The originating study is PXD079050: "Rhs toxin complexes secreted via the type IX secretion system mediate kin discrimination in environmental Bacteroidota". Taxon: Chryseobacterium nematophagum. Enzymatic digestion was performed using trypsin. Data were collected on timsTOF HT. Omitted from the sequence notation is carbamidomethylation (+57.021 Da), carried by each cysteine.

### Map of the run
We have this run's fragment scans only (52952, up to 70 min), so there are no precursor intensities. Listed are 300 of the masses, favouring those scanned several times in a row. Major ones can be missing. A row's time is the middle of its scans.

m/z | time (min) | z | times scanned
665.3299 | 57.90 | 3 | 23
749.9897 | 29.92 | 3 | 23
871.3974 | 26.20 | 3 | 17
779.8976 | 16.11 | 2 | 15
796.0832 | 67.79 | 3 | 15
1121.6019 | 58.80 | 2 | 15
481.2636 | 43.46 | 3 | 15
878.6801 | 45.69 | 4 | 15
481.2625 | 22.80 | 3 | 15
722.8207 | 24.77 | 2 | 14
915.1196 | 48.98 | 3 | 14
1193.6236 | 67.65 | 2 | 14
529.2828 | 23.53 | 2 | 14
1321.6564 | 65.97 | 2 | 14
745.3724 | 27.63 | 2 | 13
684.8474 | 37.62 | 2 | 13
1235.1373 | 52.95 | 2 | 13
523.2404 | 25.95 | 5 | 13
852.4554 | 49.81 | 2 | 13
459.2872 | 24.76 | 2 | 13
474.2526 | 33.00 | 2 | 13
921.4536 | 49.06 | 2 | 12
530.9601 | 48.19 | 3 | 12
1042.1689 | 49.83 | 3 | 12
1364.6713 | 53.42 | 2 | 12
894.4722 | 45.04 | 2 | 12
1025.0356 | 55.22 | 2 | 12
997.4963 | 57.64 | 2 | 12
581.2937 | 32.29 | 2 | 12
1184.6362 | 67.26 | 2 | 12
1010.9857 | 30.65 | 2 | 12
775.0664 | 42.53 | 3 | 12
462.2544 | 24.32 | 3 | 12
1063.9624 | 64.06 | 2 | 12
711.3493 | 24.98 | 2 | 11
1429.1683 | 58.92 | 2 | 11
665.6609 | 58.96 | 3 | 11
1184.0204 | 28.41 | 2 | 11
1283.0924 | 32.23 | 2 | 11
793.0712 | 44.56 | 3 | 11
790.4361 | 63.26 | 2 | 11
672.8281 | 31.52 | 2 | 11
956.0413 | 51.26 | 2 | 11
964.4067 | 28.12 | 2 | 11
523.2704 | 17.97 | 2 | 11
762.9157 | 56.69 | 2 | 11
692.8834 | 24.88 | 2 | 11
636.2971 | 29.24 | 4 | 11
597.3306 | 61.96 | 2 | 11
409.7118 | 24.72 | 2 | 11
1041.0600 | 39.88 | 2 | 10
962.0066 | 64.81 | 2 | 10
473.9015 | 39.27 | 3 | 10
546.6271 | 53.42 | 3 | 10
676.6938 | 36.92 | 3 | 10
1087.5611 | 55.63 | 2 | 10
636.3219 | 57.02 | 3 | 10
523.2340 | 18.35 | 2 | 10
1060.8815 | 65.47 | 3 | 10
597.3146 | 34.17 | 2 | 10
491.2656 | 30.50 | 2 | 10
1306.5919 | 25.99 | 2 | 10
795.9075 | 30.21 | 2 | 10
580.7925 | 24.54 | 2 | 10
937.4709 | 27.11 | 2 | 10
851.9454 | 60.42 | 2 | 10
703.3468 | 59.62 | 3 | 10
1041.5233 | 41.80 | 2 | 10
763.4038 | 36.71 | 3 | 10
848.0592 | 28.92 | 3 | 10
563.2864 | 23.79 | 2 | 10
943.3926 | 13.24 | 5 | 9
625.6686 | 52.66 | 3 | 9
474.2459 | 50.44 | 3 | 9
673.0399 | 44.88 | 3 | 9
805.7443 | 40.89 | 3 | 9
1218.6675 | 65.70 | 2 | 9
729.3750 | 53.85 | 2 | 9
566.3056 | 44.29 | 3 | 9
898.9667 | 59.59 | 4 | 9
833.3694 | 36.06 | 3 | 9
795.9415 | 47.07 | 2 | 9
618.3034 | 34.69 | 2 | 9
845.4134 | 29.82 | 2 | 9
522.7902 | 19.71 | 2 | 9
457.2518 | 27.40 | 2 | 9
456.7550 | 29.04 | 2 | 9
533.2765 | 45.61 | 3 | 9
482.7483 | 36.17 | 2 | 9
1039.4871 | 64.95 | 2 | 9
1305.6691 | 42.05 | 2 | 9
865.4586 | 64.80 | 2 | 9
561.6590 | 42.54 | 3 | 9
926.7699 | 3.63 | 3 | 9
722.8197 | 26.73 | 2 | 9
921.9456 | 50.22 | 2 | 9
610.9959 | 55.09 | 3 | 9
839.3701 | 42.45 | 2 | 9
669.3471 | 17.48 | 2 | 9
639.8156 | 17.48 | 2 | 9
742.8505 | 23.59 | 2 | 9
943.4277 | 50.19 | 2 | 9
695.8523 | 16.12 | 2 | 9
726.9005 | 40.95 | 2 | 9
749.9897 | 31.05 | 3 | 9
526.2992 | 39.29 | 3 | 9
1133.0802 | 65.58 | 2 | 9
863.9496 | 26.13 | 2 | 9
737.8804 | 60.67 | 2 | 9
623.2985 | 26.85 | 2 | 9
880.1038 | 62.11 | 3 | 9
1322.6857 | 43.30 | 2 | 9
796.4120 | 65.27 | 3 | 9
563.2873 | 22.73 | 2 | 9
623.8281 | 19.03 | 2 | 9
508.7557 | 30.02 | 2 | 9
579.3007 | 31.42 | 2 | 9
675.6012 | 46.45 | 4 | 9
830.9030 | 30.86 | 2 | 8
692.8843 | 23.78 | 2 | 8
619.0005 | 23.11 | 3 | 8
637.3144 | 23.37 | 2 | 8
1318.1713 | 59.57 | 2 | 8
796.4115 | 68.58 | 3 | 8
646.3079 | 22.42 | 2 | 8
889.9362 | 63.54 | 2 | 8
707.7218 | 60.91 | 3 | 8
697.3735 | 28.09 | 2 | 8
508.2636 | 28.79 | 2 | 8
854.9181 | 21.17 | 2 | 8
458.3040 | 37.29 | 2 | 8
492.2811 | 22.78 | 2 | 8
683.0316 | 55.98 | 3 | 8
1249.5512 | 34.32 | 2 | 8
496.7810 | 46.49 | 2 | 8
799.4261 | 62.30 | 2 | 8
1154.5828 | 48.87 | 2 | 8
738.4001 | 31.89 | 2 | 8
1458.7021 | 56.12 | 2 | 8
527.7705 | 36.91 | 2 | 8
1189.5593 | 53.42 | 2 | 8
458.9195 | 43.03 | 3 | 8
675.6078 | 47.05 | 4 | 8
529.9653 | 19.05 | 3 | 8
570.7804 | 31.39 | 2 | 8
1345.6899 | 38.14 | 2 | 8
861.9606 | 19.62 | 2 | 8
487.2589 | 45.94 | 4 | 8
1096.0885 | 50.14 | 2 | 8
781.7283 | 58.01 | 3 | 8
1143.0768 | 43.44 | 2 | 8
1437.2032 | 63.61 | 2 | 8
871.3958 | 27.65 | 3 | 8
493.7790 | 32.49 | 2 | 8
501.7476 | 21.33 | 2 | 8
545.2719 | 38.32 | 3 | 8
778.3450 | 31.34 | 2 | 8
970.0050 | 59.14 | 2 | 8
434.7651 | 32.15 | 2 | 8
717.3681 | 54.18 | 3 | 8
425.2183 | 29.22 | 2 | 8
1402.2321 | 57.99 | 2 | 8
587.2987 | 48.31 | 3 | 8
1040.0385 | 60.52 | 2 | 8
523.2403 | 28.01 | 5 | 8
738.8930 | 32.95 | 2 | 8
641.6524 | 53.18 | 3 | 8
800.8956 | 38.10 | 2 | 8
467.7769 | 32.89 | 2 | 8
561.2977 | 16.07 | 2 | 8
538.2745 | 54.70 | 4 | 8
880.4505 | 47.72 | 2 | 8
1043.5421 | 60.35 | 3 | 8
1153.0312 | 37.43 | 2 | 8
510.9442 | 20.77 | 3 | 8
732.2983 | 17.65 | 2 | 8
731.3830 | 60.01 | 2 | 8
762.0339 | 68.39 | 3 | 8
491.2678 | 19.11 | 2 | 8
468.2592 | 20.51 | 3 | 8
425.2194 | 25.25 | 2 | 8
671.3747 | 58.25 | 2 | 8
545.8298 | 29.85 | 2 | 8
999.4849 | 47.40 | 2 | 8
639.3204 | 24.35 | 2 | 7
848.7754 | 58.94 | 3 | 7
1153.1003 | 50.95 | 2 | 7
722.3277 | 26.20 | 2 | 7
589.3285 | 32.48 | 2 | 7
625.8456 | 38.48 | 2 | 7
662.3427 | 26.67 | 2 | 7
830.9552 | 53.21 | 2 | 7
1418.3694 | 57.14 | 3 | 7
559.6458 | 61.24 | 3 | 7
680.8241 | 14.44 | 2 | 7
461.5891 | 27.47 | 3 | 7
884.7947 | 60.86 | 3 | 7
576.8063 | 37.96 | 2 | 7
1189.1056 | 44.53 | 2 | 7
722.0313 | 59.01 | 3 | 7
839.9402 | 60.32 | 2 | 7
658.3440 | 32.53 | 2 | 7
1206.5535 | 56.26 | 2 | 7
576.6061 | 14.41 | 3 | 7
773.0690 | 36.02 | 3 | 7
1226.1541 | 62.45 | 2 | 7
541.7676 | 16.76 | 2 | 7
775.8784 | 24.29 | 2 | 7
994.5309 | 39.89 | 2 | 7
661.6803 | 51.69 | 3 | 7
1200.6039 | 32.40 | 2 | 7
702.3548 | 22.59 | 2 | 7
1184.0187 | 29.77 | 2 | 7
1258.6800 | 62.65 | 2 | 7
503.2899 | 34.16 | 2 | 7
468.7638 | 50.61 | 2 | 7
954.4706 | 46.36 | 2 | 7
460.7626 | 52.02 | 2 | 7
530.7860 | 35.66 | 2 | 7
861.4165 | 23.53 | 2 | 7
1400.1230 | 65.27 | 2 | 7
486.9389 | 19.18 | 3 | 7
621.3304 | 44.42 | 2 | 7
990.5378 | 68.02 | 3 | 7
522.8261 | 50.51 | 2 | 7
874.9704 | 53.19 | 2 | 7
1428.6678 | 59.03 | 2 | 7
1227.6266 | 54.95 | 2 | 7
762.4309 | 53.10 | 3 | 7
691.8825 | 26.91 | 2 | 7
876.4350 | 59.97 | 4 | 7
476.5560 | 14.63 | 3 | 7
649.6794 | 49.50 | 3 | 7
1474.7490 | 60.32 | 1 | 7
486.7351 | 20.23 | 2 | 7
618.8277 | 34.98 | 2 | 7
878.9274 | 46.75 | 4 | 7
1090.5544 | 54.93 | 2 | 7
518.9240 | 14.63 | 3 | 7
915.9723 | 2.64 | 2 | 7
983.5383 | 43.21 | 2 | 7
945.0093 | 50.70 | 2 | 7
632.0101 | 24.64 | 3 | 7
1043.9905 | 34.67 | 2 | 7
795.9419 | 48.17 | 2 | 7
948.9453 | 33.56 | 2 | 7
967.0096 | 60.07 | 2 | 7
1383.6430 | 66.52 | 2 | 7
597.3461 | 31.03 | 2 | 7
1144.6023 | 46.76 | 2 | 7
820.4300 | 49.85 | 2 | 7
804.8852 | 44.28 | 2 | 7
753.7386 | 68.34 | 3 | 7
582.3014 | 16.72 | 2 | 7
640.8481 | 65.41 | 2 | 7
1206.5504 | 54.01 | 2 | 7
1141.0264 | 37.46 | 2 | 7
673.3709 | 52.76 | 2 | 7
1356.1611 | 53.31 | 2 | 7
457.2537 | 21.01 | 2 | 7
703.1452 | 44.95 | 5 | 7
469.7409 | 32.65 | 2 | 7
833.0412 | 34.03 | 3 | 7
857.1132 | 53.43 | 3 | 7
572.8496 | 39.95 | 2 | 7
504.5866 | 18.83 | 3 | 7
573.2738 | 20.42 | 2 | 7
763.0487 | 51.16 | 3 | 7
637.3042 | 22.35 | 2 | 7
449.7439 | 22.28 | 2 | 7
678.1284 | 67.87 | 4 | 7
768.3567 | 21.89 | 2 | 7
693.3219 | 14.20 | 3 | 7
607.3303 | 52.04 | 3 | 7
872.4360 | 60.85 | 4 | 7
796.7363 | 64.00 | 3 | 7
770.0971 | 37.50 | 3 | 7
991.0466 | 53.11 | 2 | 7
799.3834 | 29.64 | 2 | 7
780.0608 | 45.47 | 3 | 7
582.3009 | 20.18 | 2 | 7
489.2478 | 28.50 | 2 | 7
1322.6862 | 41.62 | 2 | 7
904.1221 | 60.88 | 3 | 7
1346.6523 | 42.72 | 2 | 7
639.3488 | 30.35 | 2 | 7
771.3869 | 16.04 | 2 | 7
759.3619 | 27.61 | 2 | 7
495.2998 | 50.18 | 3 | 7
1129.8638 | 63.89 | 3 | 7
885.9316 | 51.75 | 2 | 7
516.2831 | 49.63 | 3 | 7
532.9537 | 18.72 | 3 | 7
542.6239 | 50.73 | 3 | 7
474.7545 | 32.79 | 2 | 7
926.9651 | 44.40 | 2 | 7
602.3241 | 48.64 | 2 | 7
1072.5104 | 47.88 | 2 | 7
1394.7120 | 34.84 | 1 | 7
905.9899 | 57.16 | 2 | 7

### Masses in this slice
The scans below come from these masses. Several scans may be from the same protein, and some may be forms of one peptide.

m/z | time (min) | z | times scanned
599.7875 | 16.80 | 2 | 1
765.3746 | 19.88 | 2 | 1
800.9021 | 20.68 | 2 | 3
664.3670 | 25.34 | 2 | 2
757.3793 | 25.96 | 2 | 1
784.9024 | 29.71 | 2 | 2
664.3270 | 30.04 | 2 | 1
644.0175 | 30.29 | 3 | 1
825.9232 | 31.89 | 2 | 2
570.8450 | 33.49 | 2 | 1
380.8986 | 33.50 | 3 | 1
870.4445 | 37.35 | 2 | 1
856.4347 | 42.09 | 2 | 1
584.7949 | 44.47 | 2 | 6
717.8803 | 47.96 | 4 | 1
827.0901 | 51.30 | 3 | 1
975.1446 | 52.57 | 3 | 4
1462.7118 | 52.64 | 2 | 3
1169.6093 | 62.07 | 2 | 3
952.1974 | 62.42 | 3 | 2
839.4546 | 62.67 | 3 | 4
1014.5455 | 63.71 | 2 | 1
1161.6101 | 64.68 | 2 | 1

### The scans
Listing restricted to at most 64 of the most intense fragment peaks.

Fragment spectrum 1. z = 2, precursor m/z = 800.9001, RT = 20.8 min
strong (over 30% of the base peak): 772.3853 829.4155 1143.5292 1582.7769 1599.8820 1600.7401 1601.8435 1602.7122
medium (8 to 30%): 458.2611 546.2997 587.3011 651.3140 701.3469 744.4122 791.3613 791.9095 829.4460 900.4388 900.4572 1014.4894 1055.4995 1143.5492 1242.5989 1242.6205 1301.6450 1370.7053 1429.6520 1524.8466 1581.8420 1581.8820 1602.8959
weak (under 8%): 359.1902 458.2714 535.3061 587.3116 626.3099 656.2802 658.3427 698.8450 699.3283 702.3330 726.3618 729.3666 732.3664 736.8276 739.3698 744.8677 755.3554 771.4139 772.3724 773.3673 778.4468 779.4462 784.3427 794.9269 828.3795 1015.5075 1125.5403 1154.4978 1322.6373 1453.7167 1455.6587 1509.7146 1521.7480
Top candidate: EKTVM(ox)VGGAAM(ox)YPSK [low]
Protein: Fasciclin domain-containing protein (D1632_11320, A0A3M7LCB4), if the peptide is right
Fragment assignments: b3 (359.1902); b4 (458.2611); y11 (1143.5292); y12 (1242.5989); y14-H2O (1453.7167)

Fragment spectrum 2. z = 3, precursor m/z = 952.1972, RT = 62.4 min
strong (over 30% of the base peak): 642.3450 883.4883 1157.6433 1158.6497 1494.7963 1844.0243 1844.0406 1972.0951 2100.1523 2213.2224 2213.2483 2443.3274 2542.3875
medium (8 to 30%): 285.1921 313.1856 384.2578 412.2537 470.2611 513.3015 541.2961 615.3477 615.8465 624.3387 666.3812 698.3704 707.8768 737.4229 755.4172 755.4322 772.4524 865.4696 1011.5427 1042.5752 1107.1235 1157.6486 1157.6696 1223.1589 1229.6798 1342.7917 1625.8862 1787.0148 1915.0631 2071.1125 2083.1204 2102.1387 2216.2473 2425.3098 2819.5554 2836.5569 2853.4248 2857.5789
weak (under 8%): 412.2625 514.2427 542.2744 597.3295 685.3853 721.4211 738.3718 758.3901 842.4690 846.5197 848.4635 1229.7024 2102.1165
Top candidate: AAGLVETLQGAGPFTVLAPTDAAFAKLPK [fairly high]
Protein: Fasciclin domain-containing protein (D1632_11320, A0A3M7LCB4)
Fragment assignments: a4 (285.1921); b4 (313.1856); a5 (384.2578); b5 (412.2537); a6 (513.3015); b6 (541.2961); y12(2+) (615.3477); y12(2+) isotope (615.8465); b7-H2O (624.3387); b7 (642.3450); y14(2+) (721.4211); b8-H2O (737.4229); b8 (755.4322); b9-H2O (865.4696); b9 (883.4883); b11 (1011.5427); y22(2+) (1107.1235); y23(2+) (1157.6433); y11 (1158.6497); y12 (1229.6798); y13 (1342.7917); b16-H2O (1494.7963); b17 (1625.8862); y17 (1787.0148); y18 (1844.0243); y19 (1915.0631); y20 (1972.0951); y21-NH3 (2083.1204); y21 (2100.1523); y22 (2213.2224); y24-H2O (2425.3098); y24 (2443.3274); y25 (2542.3875)

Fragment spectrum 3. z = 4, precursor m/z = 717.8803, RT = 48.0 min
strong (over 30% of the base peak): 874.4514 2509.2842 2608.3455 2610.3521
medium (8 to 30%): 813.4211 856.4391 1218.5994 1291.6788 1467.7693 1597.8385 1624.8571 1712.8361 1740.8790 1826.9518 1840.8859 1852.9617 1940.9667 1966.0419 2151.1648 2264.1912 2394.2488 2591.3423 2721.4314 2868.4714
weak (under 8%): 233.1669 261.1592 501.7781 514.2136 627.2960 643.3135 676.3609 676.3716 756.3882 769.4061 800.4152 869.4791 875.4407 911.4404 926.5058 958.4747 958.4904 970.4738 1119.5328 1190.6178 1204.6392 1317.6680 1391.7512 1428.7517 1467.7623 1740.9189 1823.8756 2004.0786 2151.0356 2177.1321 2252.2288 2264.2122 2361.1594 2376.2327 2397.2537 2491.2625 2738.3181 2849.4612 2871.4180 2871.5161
Top candidate: FLVDENGKLIDSFVSTTKPTDEAITK [high]
Protein: Glutathione peroxidase (D1632_11630, A0A3M7L8D3)
Fragment assignments: a2 (233.1669); b2 (261.1592); y9(2+) (501.7781); PTDEA internal (514.2136); y6 (676.3609); y14(2+) (769.4061); y8-H2O (856.4391); y8 (874.4514); y11 (1204.6392); y12 (1291.6788); y15 (1624.8571); y17 (1852.9617); y18 (1966.0419); y20 (2151.1648); y22-H2O (2376.2327); y22 (2394.2488); y23 (2509.2842); y24-NH3 (2591.3423); y24 (2608.3455); y25 (2721.4314)

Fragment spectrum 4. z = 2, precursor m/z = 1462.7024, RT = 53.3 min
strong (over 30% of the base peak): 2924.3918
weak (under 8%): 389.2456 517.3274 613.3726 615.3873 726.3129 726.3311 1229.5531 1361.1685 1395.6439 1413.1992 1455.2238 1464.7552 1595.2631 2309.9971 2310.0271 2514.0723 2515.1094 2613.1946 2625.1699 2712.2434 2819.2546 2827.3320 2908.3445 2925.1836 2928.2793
Top candidate: LVVVGFPANNFGGQEPGSN(deam)AEIGSFCQK [very low]; else LVVVGFPANNFGGQ(deam)EPGSNAEIGSFCQK [very low]
Same sequence; the site is what is uncertain.
Protein: Glutathione peroxidase (D1632_11630, A0A3M7L8D3), if the peptide is right
Fragment assignments, assuming the first: b6 (615.3873); y6 (726.3311); y13 (1395.6439); y22 (2309.9971); y24 (2514.0723); y25 (2613.1946); y26 (2712.2434); parent (2924.3918)

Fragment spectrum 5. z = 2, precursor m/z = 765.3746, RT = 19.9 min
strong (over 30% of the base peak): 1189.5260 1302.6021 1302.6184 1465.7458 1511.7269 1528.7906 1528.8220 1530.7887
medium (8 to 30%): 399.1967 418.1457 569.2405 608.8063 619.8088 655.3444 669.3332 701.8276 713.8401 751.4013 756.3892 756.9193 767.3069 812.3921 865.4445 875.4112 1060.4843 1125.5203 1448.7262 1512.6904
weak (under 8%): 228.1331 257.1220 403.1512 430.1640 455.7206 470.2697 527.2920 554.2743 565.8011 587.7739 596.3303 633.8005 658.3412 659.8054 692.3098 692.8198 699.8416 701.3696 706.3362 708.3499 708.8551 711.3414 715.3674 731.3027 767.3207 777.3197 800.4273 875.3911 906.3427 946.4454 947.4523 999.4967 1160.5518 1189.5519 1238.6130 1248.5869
Top candidate: NIIENAM(ox)NSKDHK [high]
Protein: Fasciclin domain-containing protein (D1632_11320, A0A3M7LCB4)
Fragment assignments: b2 (228.1331); y3 (399.1967); b4 (470.2697); y4 (527.2920); b6 (655.3444); b12(2+) (692.3098); y12-NH3(2+) (699.8416); y12(2+) (708.3499); y12(2+) isotope (708.8551); y6-NH3 (711.3414); y7 (875.4112); y8 (946.4454); y8 isotope (947.4523); y9 (1060.4843); y10 (1189.5260); y11-CH4SO (1238.6130); y11 (1302.6184)

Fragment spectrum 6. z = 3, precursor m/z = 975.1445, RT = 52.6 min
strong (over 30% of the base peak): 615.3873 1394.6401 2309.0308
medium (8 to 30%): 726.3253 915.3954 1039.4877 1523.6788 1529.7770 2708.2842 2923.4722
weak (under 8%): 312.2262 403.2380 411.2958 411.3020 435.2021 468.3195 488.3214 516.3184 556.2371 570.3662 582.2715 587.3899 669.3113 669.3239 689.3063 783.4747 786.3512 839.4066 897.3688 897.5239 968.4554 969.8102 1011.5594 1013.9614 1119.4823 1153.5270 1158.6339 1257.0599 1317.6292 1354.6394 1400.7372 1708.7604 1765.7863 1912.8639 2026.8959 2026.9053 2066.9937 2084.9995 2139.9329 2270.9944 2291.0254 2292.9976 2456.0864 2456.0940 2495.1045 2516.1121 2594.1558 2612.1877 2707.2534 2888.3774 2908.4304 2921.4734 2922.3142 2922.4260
Top candidate: LVVVGFPANNFGGQEPGSNAEIGSFCQK [high]
Protein: Glutathione peroxidase (D1632_11630, A0A3M7L8D3)
Fragment assignments: b3 (312.2262); VVGF internal (403.2380); b4 (411.2958); y3 (435.2021); b5 (468.3195); PGSNAE internal (556.2371); y4 (582.2715); a6 (587.3899); b6 (615.3873); y5 (669.3113); y13-NH3(2+) (689.3063); y6 (726.3253); b8 (783.4747); y7 (839.4066); b9 (897.5239); y8 (968.4554); b10 (1011.5594); y19(2+) (1013.9614); y9 (1039.4877); y10 (1153.5270); b11 (1158.6339); y24(2+) (1257.0599); y13 (1394.6401); b14 (1400.7372); y14 (1523.6788); b15 (1529.7770); y16 (1708.7604); y17 (1765.7863); y18 (1912.8639); y19 (2026.8959); b21-H2O (2066.9937); b21 (2084.9995); y22-H2O (2291.0254); y22 (2309.0308); y23 (2456.0940); y24-H2O (2495.1045); y25-H2O (2594.1558); y25 (2612.1877)

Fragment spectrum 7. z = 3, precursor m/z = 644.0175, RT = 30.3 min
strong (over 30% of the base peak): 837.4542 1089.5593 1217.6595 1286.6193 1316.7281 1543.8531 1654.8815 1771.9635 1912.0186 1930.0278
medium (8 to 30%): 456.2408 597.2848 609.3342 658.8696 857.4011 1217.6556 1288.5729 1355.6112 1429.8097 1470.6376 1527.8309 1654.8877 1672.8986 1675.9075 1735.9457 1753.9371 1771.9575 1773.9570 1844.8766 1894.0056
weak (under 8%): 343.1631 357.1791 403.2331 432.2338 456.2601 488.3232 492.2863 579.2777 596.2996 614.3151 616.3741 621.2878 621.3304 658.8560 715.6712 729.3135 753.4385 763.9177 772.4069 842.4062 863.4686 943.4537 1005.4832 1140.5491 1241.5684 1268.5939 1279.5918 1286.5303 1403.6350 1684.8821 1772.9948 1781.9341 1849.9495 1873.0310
Top candidate: GTVENLVKPENKEMLTK [high]
Protein: Fasciclin domain-containing protein (D1632_11320, A0A3M7LCB4)
Fragment assignments: VEN internal (343.1631); ENL internal (357.1791); y7(2+) (432.2338); y4 (492.2863); b6-H2O (596.2996); b6-NH3 (597.2848); y10(2+) (609.3342); b6 (614.3151); y5 (621.3304); y11(2+) (658.8696); y13-NH3(2+) (763.9177); y7 (863.4686); y9 (1089.5593); y10 (1217.6556); y11 (1316.7281); y12 (1429.8097); y13 (1543.8531); y14-H2O (1654.8815); y14 (1672.8986); y15-H2O (1753.9371); y15 (1771.9635); y16 (1873.0310); parent (1930.0278)

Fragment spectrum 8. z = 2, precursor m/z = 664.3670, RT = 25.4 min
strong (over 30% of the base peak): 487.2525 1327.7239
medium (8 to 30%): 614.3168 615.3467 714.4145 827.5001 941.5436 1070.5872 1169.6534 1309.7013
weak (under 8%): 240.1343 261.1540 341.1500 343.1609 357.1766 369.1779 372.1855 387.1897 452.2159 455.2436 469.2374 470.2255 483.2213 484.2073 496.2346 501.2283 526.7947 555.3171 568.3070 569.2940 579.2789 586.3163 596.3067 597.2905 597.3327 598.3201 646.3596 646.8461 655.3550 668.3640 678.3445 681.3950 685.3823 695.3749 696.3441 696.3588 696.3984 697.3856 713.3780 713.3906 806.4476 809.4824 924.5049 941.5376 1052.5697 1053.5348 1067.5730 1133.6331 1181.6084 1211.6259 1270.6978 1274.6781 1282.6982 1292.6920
Compared with scan 7, the neutral mass is about 602.31 Da lighter. The peaks in common include that scan's b6. Moved by the same mass: scan 7's y7 to 261.1540 (y2 here), y9 to 487.2525 (y4 here), y10 to 615.3467 (y5 here), y11 to 714.4145 (y6 here), y12 to 827.5001 (y7 here).
Top candidate: GTVENLVKPENK [high]
Protein: Fasciclin domain-containing protein (D1632_11320, A0A3M7LCB4)
Fragment assignments: b3-H2O (240.1343); y2 (261.1540); VEN internal (343.1609); ENL internal (357.1766); b4-H2O (369.1779); y3-H2O (372.1855); b4 (387.1897); y4-H2O (469.2374); y4-NH3 (470.2255); b5-H2O (483.2213); b5-NH3 (484.2073); y4 (487.2525); b5 (501.2283); y9-H2O(2+) (526.7947); a6 (586.3163); b6-H2O (596.3067); b6-NH3 (597.2905); y5-H2O (597.3327); y5-NH3 (598.3201); b6 (614.3168); y5 (615.3467); parent-H2O(2+) (655.3550); b7-H2O (695.3749); b7-NH3 (696.3588); y6-H2O (696.3984); y6-NH3 (697.3856); b7 (713.3780); y6 (714.4145); y7-H2O (809.4824); y7 (827.5001); y8-NH3 (924.5049); y8 (941.5436); y9-H2O (1052.5697); b10 (1067.5730); y9 (1070.5872); y10 (1169.6534); b11 (1181.6084); y11 (1270.6978); parent (1327.7239)

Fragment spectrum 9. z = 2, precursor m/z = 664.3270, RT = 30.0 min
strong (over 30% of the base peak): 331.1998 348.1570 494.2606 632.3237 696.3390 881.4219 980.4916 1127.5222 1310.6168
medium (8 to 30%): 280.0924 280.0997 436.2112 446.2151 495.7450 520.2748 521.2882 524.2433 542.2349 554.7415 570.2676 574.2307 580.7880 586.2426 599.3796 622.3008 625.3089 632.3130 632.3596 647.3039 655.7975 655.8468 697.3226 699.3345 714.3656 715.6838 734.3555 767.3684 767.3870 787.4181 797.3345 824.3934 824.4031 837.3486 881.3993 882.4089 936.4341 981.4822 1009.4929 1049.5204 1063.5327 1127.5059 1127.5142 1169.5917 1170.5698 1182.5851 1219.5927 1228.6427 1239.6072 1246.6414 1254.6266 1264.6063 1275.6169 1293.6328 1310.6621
Top candidate: TVM(ox)VGGAAMYPSK [high]
Protein: Fasciclin domain-containing protein (D1632_11320, A0A3M7LCB4)
Fragment assignments: y3 (331.1998); b3 (348.1570); y4 (494.2606); y5 (625.3089); b7 (632.3130); parent-CH4SO(2+) (632.3237); parent-NH3(2+) (655.7975); y6 (696.3390); y7 (767.3684); y8 (824.3934); y9 (881.4219); y10 (980.4916); y11 (1127.5222)

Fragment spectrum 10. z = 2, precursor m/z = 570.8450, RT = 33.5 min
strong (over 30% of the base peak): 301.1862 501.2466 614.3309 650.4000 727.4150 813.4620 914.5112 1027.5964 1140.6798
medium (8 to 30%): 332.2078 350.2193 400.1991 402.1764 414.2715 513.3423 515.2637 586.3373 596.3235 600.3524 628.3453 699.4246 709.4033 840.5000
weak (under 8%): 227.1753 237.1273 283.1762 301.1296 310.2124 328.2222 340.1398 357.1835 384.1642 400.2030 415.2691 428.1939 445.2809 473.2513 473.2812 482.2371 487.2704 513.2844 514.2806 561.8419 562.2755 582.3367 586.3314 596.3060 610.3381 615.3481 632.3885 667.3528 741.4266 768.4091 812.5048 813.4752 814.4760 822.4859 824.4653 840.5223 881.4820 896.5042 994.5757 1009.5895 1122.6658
Top candidate: ILTYHVLPGK [high]
Protein: Fasciclin domain-containing protein (D1632_11320, A0A3M7LCB4)
Fragment assignments: b2 (227.1753); y3-H2O (283.1762); YH internal (301.1296); y3 (301.1862); b3-H2O (310.2124); b3 (328.2222); HVL internal (350.2193); TYH-H2O internal (384.1642); YHV internal (400.1991); TYH internal (402.1764); y4 (414.2715); b4-H2O (473.2812); TYHV internal (501.2466); YHVL internal (513.2844); y5 (513.3423); LTYH internal (515.2637); parent-H2O(2+) (561.8419); a5 (600.3524); b5-H2O (610.3381); b5 (628.3453); y6 (650.4000); a6 (699.4246); b6-H2O (709.4033); b6 (727.4150); a7 (812.5048); y7 (813.4620); b7-H2O (822.4859); b7 (840.5000); y8-H2O (896.5042); y8 (914.5112); b9 (994.5757); y9-H2O (1009.5895); y9 (1027.5964); parent (1140.6798)

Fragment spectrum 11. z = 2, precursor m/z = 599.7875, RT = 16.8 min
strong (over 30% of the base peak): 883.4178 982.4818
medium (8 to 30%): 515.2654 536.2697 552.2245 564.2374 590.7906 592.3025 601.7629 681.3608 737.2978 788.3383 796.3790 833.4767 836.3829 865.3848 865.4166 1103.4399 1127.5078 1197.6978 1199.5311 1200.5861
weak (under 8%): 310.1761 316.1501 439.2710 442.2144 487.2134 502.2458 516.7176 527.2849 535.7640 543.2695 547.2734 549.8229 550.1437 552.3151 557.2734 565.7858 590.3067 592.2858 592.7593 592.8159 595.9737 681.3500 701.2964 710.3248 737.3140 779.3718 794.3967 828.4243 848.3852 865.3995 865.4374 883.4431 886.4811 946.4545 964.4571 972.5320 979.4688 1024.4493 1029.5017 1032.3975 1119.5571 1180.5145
Top candidate: SEVSDENKYK [high]
Protein: Glucose-1-phosphate adenylyltransferase (D1631_11790, A0A3M7TL03)
Fragment assignments: y2 (310.1761); b3 (316.1501); y7(2+) (442.2144); DENK internal (487.2134); y4 (552.3151); y5 (681.3608); y6 (796.3790); y7-H2O (865.3995); y7 (883.4178); y8 (982.4818)

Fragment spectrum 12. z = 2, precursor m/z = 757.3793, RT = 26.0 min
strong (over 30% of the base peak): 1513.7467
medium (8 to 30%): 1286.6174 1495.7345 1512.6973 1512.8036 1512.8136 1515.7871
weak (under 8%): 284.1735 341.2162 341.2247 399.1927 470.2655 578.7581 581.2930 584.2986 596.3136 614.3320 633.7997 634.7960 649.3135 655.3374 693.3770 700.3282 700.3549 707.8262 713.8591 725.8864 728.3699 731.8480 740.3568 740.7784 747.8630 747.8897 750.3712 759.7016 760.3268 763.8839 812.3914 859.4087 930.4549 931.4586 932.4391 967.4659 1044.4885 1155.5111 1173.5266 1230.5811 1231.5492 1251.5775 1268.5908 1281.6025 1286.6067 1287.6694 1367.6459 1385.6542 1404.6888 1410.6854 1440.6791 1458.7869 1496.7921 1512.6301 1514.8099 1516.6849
Compared with scan 5, the neutral mass is about 15.99 Da lighter. Shared peaks include that scan's b4, b6 and y3. Moved by the same mass: that scan's y7 to 859.4087, y8 to 930.4549, y9 to 1044.4885, y10 to 1173.5266, y11 to 1286.6174.
Top candidate: NIIENAMNSKDHK [high]
Protein: Fasciclin domain-containing protein (D1632_11320, A0A3M7LCB4)
Fragment assignments: y2 (284.1735); b3 (341.2162); y3 (399.1927); b4 (470.2655); y10-NH3(2+) (578.7581); b5 (584.2986); y5-H2O (596.3136); y5 (614.3320); y11-H2O(2+) (634.7960); b6 (655.3374); y12(2+) (700.3549); y6 (728.3699); y7 (859.4087); y8 (930.4549); y9 (1044.4885); y10-H2O (1155.5111); y10 (1173.5266); b11 (1230.5811); y11-H2O (1268.5908); y11 (1286.6174); b12 (1367.6459); parent (1513.7467)

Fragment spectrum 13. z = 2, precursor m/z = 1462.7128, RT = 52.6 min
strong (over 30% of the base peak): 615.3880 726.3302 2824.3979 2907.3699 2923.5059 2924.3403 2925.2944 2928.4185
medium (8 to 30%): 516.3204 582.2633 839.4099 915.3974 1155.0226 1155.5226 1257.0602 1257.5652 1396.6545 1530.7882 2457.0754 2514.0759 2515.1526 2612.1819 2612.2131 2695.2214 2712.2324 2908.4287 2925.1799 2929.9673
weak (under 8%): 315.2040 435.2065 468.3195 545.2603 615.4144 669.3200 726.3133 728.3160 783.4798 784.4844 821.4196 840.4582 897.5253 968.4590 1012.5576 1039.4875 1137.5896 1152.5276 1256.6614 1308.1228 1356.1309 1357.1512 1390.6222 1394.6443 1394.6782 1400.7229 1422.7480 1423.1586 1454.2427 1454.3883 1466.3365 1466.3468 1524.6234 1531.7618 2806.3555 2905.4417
Relative to scan 6, this peptide measures about 1.00 Da heavier. Recurring here: that scan's b9, y3, y4, y6, y7, y8, y9 and y13. Moved by the same mass, divided by the ion's charge: that scan's b10 to 1012.5576, b15 to 1530.7882, y23 to 2457.0754, y24(2+) to 1257.5652.
Top candidate: LVVVGFPANN(deam)FGGQEPGSNAEIGSFCQK [medium]; else LVVVGFPANNFGGQEPGSNAEIGSFCQK via the M+1 peak [very low]; else LVVVGFPANNFGGQ(deam)EPGSNAEIGSFCQK [very low]
Protein: Glutathione peroxidase (D1632_11630, A0A3M7L8D3)
Fragment assignments, assuming the first: y3 (435.2065); b5 (468.3195); y4 (582.2633); b6 (615.3880); y6 (726.3302); b8 (783.4798); y7 (839.4099); b9 (897.5253); y8 (968.4590); b10 (1012.5576); y9 (1039.4875); y22(2+) (1155.5226); y24(2+) (1257.5652); y13 (1394.6443); b15 (1530.7882); y23 (2457.0754); y24 (2514.0759); y26-NH3 (2695.2214); y26 (2712.2324)

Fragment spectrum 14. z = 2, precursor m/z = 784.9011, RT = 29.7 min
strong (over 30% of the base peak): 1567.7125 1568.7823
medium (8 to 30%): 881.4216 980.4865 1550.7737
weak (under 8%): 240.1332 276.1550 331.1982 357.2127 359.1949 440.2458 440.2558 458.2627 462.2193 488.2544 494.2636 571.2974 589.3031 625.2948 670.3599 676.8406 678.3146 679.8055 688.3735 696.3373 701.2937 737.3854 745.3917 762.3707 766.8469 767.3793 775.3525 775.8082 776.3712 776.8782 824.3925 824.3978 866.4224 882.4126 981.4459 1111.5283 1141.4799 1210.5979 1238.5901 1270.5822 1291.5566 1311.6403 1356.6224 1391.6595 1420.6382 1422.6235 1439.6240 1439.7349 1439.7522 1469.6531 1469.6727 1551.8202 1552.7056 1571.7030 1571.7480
Compared with scan 9, the neutral mass is about 241.15 Da heavier. The peaks in common include that scan's y3, y4, y5, y6, y7, y8, y9 and y10. Moved by the same mass: that scan's b3 to 589.3031 (b5 here).
Top candidate: EKTVMVGGAAMYPSK [high]
Protein: Fasciclin domain-containing protein (D1632_11320, A0A3M7LCB4)
Fragment assignments: b2-H2O (240.1332); y3 (331.1982); b3 (359.1949); b4-H2O (440.2458); b4 (458.2627); y4 (494.2636); b5-H2O (571.2974); b5 (589.3031); y5 (625.2948); b6-H2O (670.3599); b6 (688.3735); y6 (696.3373); b7 (745.3917); y7 (767.3793); parent-NH3(2+) (776.3712); parent-NH3(2+) isotope (776.8782); y8 (824.3978); y9 (881.4216); y10 (980.4865); y11 (1111.5283); y12 (1210.5979); b12 (1238.5901); y13 (1311.6403); y14 (1439.7349); parent (1568.7823)

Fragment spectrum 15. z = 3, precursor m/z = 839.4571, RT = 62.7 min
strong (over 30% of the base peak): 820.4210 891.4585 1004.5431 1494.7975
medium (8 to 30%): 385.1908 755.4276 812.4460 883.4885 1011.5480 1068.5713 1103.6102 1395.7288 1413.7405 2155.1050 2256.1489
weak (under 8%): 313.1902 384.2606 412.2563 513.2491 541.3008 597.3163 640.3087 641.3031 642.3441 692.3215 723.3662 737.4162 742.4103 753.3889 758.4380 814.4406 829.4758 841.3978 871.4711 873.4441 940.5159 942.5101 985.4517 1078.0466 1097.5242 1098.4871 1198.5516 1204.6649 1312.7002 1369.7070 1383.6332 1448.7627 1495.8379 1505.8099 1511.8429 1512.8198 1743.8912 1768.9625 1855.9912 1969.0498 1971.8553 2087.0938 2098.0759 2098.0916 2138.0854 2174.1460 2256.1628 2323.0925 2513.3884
Compared with scan 2, the neutral mass is about 338.22 Da lighter. Recurring here: scan 2's b4, b5, b6, b7, b8, b9 and b11. Moved by the same mass: that scan's y11 to 820.4210 (y8 here), y12 to 891.4585 (y9 here), y17 to 1448.7627 (y14 here), y18 to 1505.8099 (y15 here).
Top candidate: AAGLVETLQGAGPFTVLAPTDAAFAK [high]
Protein: Fasciclin domain-containing protein (D1632_11320, A0A3M7LCB4)
Fragment assignments: b4 (313.1902); a5 (384.2606); b5 (412.2563); b6 (541.3008); b7 (642.3441); y7 (723.3662); b8-H2O (737.4162); y15(2+) (753.3889); b8 (755.4276); y8 (820.4210); y9-H2O (873.4441); b9 (883.4885); y9 (891.4585); b10 (940.5159); y10 (1004.5431); b11 (1011.5480); b12 (1068.5713); y11 (1103.6102); y12 (1204.6649); b14 (1312.7002); b15-H2O (1395.7288); b15 (1413.7405); y14 (1448.7627); b16-H2O (1494.7975); y15 (1505.8099); b16 (1512.8198); y18-H2O (1743.8912); y21-H2O (2087.0938)

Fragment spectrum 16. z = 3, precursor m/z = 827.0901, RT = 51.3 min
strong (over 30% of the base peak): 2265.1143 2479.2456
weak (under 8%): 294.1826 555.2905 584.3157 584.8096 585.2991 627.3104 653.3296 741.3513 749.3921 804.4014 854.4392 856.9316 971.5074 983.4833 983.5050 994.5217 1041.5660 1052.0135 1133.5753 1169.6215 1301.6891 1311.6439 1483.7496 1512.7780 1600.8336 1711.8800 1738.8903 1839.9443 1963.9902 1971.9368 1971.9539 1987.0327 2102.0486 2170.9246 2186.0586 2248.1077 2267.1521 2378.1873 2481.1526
Top candidate: TIYDFKVESLDGKEINFADFK [high]
Protein: Glutathione peroxidase (D1632_11630, A0A3M7L8D3)
Fragment assignments: y2 (294.1826); y10(2+) (584.8096); y5 (627.3104); y6 (741.3513); b14-H2O(2+) (804.4014); y7 (854.4392); y8 (983.4833); b11 (1311.6439); y13 (1483.7496); y15 (1711.8800); b15 (1738.8903); y16 (1839.9443); y17 (1987.0327); y18 (2102.0486); b19 (2186.0586); y19-NH3 (2248.1077); y19 (2265.1143); y20 (2378.1873); parent (2479.2456)

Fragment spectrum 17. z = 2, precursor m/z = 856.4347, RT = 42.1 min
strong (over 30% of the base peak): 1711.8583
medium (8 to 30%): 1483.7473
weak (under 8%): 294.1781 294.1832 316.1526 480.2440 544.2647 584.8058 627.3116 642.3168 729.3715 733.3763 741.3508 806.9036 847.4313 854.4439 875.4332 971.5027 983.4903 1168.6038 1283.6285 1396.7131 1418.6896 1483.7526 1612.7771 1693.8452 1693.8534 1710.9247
Against scan 16, the neutral mass is about 767.39 Da lighter. Recurring here: that scan's y2, y5, y6, y7, y8, y10(2+) and y13. Moved by the same mass: that scan's b15 to 971.5027 (b9 here), b19 to 1418.6896 (b13 here).
Top candidate: VESLDGKEINFADFK [high]
Protein: Glutathione peroxidase (D1632_11630, A0A3M7L8D3)
Fragment assignments: y2 (294.1832); b3 (316.1526); y4 (480.2440); b5 (544.2647); y10(2+) (584.8058); y5 (627.3116); y11(2+) (642.3168); b7 (729.3715); y13-H2O(2+) (733.3763); y6 (741.3508); y14(2+) (806.9036); parent-H2O(2+) (847.4313); y7 (854.4439); b9 (971.5027); y8 (983.4903); y10 (1168.6038); y11 (1283.6285); y12 (1396.7131); b13 (1418.6896); y13 (1483.7473); y14 (1612.7771); parent (1711.8583)

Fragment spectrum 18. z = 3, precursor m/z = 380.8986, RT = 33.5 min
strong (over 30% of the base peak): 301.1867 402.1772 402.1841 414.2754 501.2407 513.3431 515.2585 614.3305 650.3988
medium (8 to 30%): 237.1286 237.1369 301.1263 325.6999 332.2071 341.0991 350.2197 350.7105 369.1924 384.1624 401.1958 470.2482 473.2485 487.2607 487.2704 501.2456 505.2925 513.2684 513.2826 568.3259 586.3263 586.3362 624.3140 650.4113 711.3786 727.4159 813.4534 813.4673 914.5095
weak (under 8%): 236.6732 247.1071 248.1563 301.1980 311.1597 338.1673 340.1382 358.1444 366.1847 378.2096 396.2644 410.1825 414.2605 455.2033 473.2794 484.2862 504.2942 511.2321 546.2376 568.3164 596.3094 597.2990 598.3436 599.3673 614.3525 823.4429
Same neutral mass as scan 10, at another charge and at about the same time. The peaks in common include that scan's b6, y3, y4, y5, y6, y7 and y8.
Top candidate: ILTYHVLPGK [high]
Protein: Fasciclin domain-containing protein (D1632_11320, A0A3M7LCB4)
Fragment assignments: y3 (301.1867); y6(2+) (325.6999); HVL internal (350.2197); y4-H2O (396.2644); TYH internal (402.1772); y4 (414.2754); b4-H2O (473.2794); TYHV internal (501.2456); y9-H2O(2+) (505.2925); YHVL internal (513.2826); y5 (513.3431); LTYH internal (515.2585); y6 (650.3988); b6 (727.4159); y7 (813.4673); y8 (914.5095)

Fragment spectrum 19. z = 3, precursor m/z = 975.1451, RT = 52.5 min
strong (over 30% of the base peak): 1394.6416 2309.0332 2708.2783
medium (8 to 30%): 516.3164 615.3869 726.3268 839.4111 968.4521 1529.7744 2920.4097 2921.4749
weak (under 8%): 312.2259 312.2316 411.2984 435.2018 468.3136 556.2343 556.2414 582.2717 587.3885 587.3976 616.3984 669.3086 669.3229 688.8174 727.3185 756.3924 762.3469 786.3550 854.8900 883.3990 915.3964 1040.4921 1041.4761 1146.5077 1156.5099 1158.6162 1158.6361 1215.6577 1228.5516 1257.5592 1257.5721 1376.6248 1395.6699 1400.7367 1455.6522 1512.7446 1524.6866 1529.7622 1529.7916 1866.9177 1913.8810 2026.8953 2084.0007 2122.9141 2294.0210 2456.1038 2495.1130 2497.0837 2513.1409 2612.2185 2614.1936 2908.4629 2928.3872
Same precursor as scan 6 and at about the same time. The peaks in common include scan 6's y6, y7, y8, y13, y19, y22, y23 and y25.
Top candidate: LVVVGFPANNFGGQEPGSNAEIGSFCQK [high]
Protein: Glutathione peroxidase (D1632_11630, A0A3M7L8D3)
Fragment assignments: b3 (312.2259); b4 (411.2984); y3 (435.2018); b5 (468.3136); PGSNAE internal (556.2414); y4 (582.2717); a6 (587.3976); b6 (615.3869); y5 (669.3086); y13-H2O(2+) (688.8174); y6 (726.3268); y14(2+) (762.3469); y7 (839.4111); y16(2+) (854.8900); y17(2+) (883.3990); y8 (968.4521); y22-NH3(2+) (1146.5077); b11 (1158.6361); b12 (1215.6577); y23(2+) (1228.5516); y13-H2O (1376.6248); y13 (1394.6416); b14 (1400.7367); b15-NH3 (1512.7446); b15 (1529.7744); b19-H2O (1866.9177); y19 (2026.8953); y20-H2O (2122.9141); y22 (2309.0332); y23 (2456.1038); y24-H2O (2495.1130); y24 (2513.1409); y25 (2612.2185)

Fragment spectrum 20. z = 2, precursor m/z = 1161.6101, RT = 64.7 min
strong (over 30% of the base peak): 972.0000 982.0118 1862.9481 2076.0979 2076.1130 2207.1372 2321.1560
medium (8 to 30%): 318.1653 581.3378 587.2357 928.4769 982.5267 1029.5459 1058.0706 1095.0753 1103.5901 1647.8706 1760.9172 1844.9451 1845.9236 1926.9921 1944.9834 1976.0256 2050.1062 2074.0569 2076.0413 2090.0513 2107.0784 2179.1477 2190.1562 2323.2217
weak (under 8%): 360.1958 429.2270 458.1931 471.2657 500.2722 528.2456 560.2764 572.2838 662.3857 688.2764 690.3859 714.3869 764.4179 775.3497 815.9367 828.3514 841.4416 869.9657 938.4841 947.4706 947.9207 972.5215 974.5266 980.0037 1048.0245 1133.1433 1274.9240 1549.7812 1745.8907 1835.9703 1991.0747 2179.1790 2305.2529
Top candidate: VTIADVNQSN(deam)GVIHVVDTVLMP [medium]
Protein: Fasciclin domain-containing protein (D1632_11320, A0A3M7LCB4), if the peptide is right
Fragment assignments: y3 (360.1958); b5 (500.2722); b8 (841.4416); b9 (928.4769); b19(2+) (982.0118); b20-H2O(2+) (1029.5459); b21-H2O(2+) (1095.0753); b16 (1647.8706); b18-H2O (1845.9236); b20 (2076.0979); a21 (2179.1477); b21 (2207.1372)

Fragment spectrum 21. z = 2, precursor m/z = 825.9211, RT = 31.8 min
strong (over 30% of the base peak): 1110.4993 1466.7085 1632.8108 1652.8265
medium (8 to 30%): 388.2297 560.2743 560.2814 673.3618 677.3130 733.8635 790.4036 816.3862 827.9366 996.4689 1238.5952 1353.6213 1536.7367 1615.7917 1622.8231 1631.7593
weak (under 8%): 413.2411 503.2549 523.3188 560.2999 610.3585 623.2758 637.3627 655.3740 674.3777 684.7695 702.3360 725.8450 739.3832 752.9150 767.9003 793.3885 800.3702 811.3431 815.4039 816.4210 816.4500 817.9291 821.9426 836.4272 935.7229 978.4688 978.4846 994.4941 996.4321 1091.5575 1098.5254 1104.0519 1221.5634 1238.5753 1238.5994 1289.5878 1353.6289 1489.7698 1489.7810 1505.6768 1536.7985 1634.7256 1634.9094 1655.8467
Top candidate: AILDKNCYIGDNVR [high]
Protein: Glucose-1-phosphate adenylyltransferase (D1631_11790, A0A3M7TL03)
Fragment assignments: y3 (388.2297); b4 (413.2411); y4 (503.2549); b5-H2O (523.3188); y5 (560.2814); b6-H2O (637.3627); b6 (655.3740); y6 (673.3618); y11(2+) (677.3130); y12(2+) (733.8635); y13(2+) (790.4036); b7 (815.4039); y7 (836.4272); b8 (978.4688); y8 (996.4689); b9 (1091.5575); y9 (1110.4993); y10-NH3 (1221.5634); y10 (1238.5952); y11 (1353.6213); y12 (1466.7085)

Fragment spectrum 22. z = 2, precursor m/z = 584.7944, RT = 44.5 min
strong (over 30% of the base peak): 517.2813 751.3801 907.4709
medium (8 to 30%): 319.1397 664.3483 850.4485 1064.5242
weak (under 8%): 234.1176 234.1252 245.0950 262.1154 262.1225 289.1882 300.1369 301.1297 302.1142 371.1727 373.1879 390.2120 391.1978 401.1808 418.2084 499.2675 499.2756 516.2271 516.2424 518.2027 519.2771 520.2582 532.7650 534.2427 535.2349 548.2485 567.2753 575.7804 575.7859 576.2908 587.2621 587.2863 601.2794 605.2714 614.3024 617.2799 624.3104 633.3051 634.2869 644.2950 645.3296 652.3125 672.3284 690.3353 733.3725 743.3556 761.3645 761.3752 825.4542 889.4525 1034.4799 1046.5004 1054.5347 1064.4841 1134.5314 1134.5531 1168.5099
Top candidate: NFGVSFPMAAK [high]
Protein: Glutathione peroxidase (D1632_11630, A0A3M7L8D3)
Fragment assignments: a2 (234.1252); b2-NH3 (245.0950); b2 (262.1154); y3 (289.1882); PMA internal (300.1369); b3-H2O (301.1297); b3-NH3 (302.1142); b3 (319.1397); PMAA internal (371.1727); a4 (390.2120); FGVS internal (391.1978); b4-NH3 (401.1808); b4 (418.2084); y5 (517.2813); parent-H2O(2+) (575.7859); a6 (624.3104); b6 (652.3125); y6 (664.3483); y7-H2O (733.3725); y7 (751.3801); y8 (850.4485); y9-H2O (889.4525); y9 (907.4709); y10 (1054.5347)

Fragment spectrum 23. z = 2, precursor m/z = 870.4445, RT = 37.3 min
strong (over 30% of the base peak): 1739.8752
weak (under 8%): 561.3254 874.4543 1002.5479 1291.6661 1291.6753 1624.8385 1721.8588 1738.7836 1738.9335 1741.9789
Against scan 3, this peptide measures about 1128.62 Da lighter. Shared peaks include that scan's y8, y12 and y15.
Top candidate: DSFVSTTKPTDEAITK [fairly high]
Protein: Glutathione peroxidase (D1632_11630, A0A3M7L8D3)
Fragment assignments: y5 (561.3254); y8 (874.4543); y9 (1002.5479); y12 (1291.6753); y15 (1624.8385); parent (1739.8752)

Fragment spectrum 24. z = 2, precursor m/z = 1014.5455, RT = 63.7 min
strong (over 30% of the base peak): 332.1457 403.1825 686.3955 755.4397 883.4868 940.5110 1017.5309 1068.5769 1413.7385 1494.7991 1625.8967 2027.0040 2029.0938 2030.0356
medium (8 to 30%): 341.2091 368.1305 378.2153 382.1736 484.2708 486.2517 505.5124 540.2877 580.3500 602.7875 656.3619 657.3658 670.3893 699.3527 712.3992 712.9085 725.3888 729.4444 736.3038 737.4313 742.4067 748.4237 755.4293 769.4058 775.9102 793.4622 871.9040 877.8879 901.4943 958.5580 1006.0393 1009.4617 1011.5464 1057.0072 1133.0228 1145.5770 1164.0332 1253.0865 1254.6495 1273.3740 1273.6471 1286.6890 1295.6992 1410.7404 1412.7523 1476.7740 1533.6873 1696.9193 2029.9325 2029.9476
Compared with scan 15, the neutral mass is about 488.27 Da lighter. Shared peaks include that scan's b8, b9, b10, b11, b12 and b15. Shifted by that mass: scan 15's y8 to 332.1457 (y3 here), y9 to 403.1825 (y4 here), y15 to 1017.5309 (y10 here).
Top candidate: AAGLVETLQGAGPFTVLAPTD [fairly high]
Protein: Fasciclin domain-containing protein (D1632_11320, A0A3M7LCB4)
Fragment assignments: y3 (332.1457); y4 (403.1825); b8-H2O (737.4313); b8 (755.4293); b9 (883.4868); b10 (940.5110); parent-NH3(2+) (1006.0393); b11 (1011.5464); y10 (1017.5309); b12 (1068.5769); y12 (1145.5770); y13 (1273.6471); b15 (1413.7385); b16-H2O (1494.7991); b17 (1625.8967); b18 (1696.9193)

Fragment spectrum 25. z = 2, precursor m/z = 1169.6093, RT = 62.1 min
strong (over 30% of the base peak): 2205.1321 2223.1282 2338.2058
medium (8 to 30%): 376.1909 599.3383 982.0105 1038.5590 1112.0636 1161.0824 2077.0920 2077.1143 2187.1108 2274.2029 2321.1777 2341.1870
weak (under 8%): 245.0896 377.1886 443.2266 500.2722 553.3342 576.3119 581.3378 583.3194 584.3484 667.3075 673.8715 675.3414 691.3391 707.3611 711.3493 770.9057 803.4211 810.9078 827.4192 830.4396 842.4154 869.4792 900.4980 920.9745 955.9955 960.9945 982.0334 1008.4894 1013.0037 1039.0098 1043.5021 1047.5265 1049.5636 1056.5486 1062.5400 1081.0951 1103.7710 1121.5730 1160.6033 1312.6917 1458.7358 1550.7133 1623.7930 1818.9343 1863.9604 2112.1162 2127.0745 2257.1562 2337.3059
Top candidate: VTIADVNQ(deam)SNGVIHVVDTVLM(ox)P [low]; else VTIADVNQSN(deam)GVIHVVDTVLM(ox)P [very low]; else VTIADVN(deam)QSNGVIHVVDTVLM(ox)P [very low]
Same sequence; the site is what is uncertain.
Protein: Fasciclin domain-containing protein (D1632_11320, A0A3M7LCB4)
Fragment assignments, assuming the first: y3 (376.1909); b5 (500.2722); y5 (576.3119); b6-H2O (581.3378); b6 (599.3383); y6 (691.3391); b8 (842.4154); b19(2+) (982.0105); y19(2+) (1013.0037); b20(2+) (1038.5590); b10 (1043.5021); b21(2+) (1112.0636); parent-H2O(2+) (1160.6033); parent-NH3(2+) (1161.0824); b13 (1312.6917); b18 (1863.9604); b21-H2O (2205.1321); b21 (2223.1282); parent (2338.2058)

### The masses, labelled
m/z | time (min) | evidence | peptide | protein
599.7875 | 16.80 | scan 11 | SEVSDENKYK | Glucose-1-phosphate adenylyltransferase (A0A3M7TL03)
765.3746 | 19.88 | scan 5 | NIIENAM(ox)NSKDHK | Fasciclin domain-containing protein (A0A3M7LCB4)
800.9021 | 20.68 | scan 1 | EKTVM(ox)VGGAAM(ox)YPSK (uncertain) | Fasciclin domain-containing protein (A0A3M7LCB4), if the peptide is right
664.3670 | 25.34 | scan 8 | GTVENLVKPENK | Fasciclin domain-containing protein (A0A3M7LCB4)
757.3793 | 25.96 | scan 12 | NIIENAMNSKDHK | Fasciclin domain-containing protein (A0A3M7LCB4)
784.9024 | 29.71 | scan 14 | EKTVMVGGAAMYPSK | Fasciclin domain-containing protein (A0A3M7LCB4)
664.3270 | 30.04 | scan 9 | TVM(ox)VGGAAMYPSK | Fasciclin domain-containing protein (A0A3M7LCB4)
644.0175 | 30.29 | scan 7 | GTVENLVKPENKEMLTK | Fasciclin domain-containing protein (A0A3M7LCB4)
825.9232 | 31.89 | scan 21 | AILDKNCYIGDNVR | Glucose-1-phosphate adenylyltransferase (A0A3M7TL03)
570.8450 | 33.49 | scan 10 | ILTYHVLPGK | Fasciclin domain-containing protein (A0A3M7LCB4)
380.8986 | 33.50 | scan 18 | ILTYHVLPGK | Fasciclin domain-containing protein (A0A3M7LCB4)
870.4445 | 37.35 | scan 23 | DSFVSTTKPTDEAITK | Glutathione peroxidase (A0A3M7L8D3)
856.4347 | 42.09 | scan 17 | VESLDGKEINFADFK | Glutathione peroxidase (A0A3M7L8D3)
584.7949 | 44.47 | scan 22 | NFGVSFPMAAK | Glutathione peroxidase (A0A3M7L8D3)
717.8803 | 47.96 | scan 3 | FLVDENGKLIDSFVSTTKPTDEAITK | Glutathione peroxidase (A0A3M7L8D3)
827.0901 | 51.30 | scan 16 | TIYDFKVESLDGKEINFADFK | Glutathione peroxidase (A0A3M7L8D3)
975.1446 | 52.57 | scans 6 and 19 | LVVVGFPANNFGGQEPGSNAEIGSFCQK | Glutathione peroxidase (A0A3M7L8D3)
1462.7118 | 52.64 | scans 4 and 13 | LVVVGFPANN(deam)FGGQEPGSNAEIGSFCQK (modification uncertain) | Glutathione peroxidase (A0A3M7L8D3)
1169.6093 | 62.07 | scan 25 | VTIADVNQ(deam)SNGVIHVVDTVLM(ox)P (site uncertain) | Fasciclin domain-containing protein (A0A3M7LCB4)
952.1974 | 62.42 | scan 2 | AAGLVETLQGAGPFTVLAPTDAAFAKLPK | Fasciclin domain-containing protein (A0A3M7LCB4)
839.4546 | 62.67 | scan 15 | AAGLVETLQGAGPFTVLAPTDAAFAK | Fasciclin domain-containing protein (A0A3M7LCB4)
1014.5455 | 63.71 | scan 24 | AAGLVETLQGAGPFTVLAPTD | Fasciclin domain-containing protein (A0A3M7LCB4)
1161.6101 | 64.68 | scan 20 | VTIADVNQSN(deam)GVIHVVDTVLMP (uncertain) | Fasciclin domain-containing protein (A0A3M7LCB4), if the peptide is right

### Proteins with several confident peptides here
- Scans 2, 5, 7, 8, 9, 10, 12, 14, 15, 18, 24 and 25: 10 peptides of Fasciclin domain-containing protein (D1632_11320, A0A3M7LCB4). These scans cover residues 30-57, 65-120 and 168-189 of its 189 residues. Scans 1 and 20 may belong here too.
- Scans 3, 6, 13, 16, 17, 19, 22 and 23: 6 peptides of Glutathione peroxidase (D1632_11630, A0A3M7L8D3). These scans cover residues 37-57, 90-128 and 163-188 of its 191 residues. Scan 4 may belong here too.
- Scans 11 and 21: 2 peptides of Glucose-1-phosphate adenylyltransferase (D1631_11790, A0A3M7TL03). These scans cover residues 190-199 and 372-385 of its 422 residues.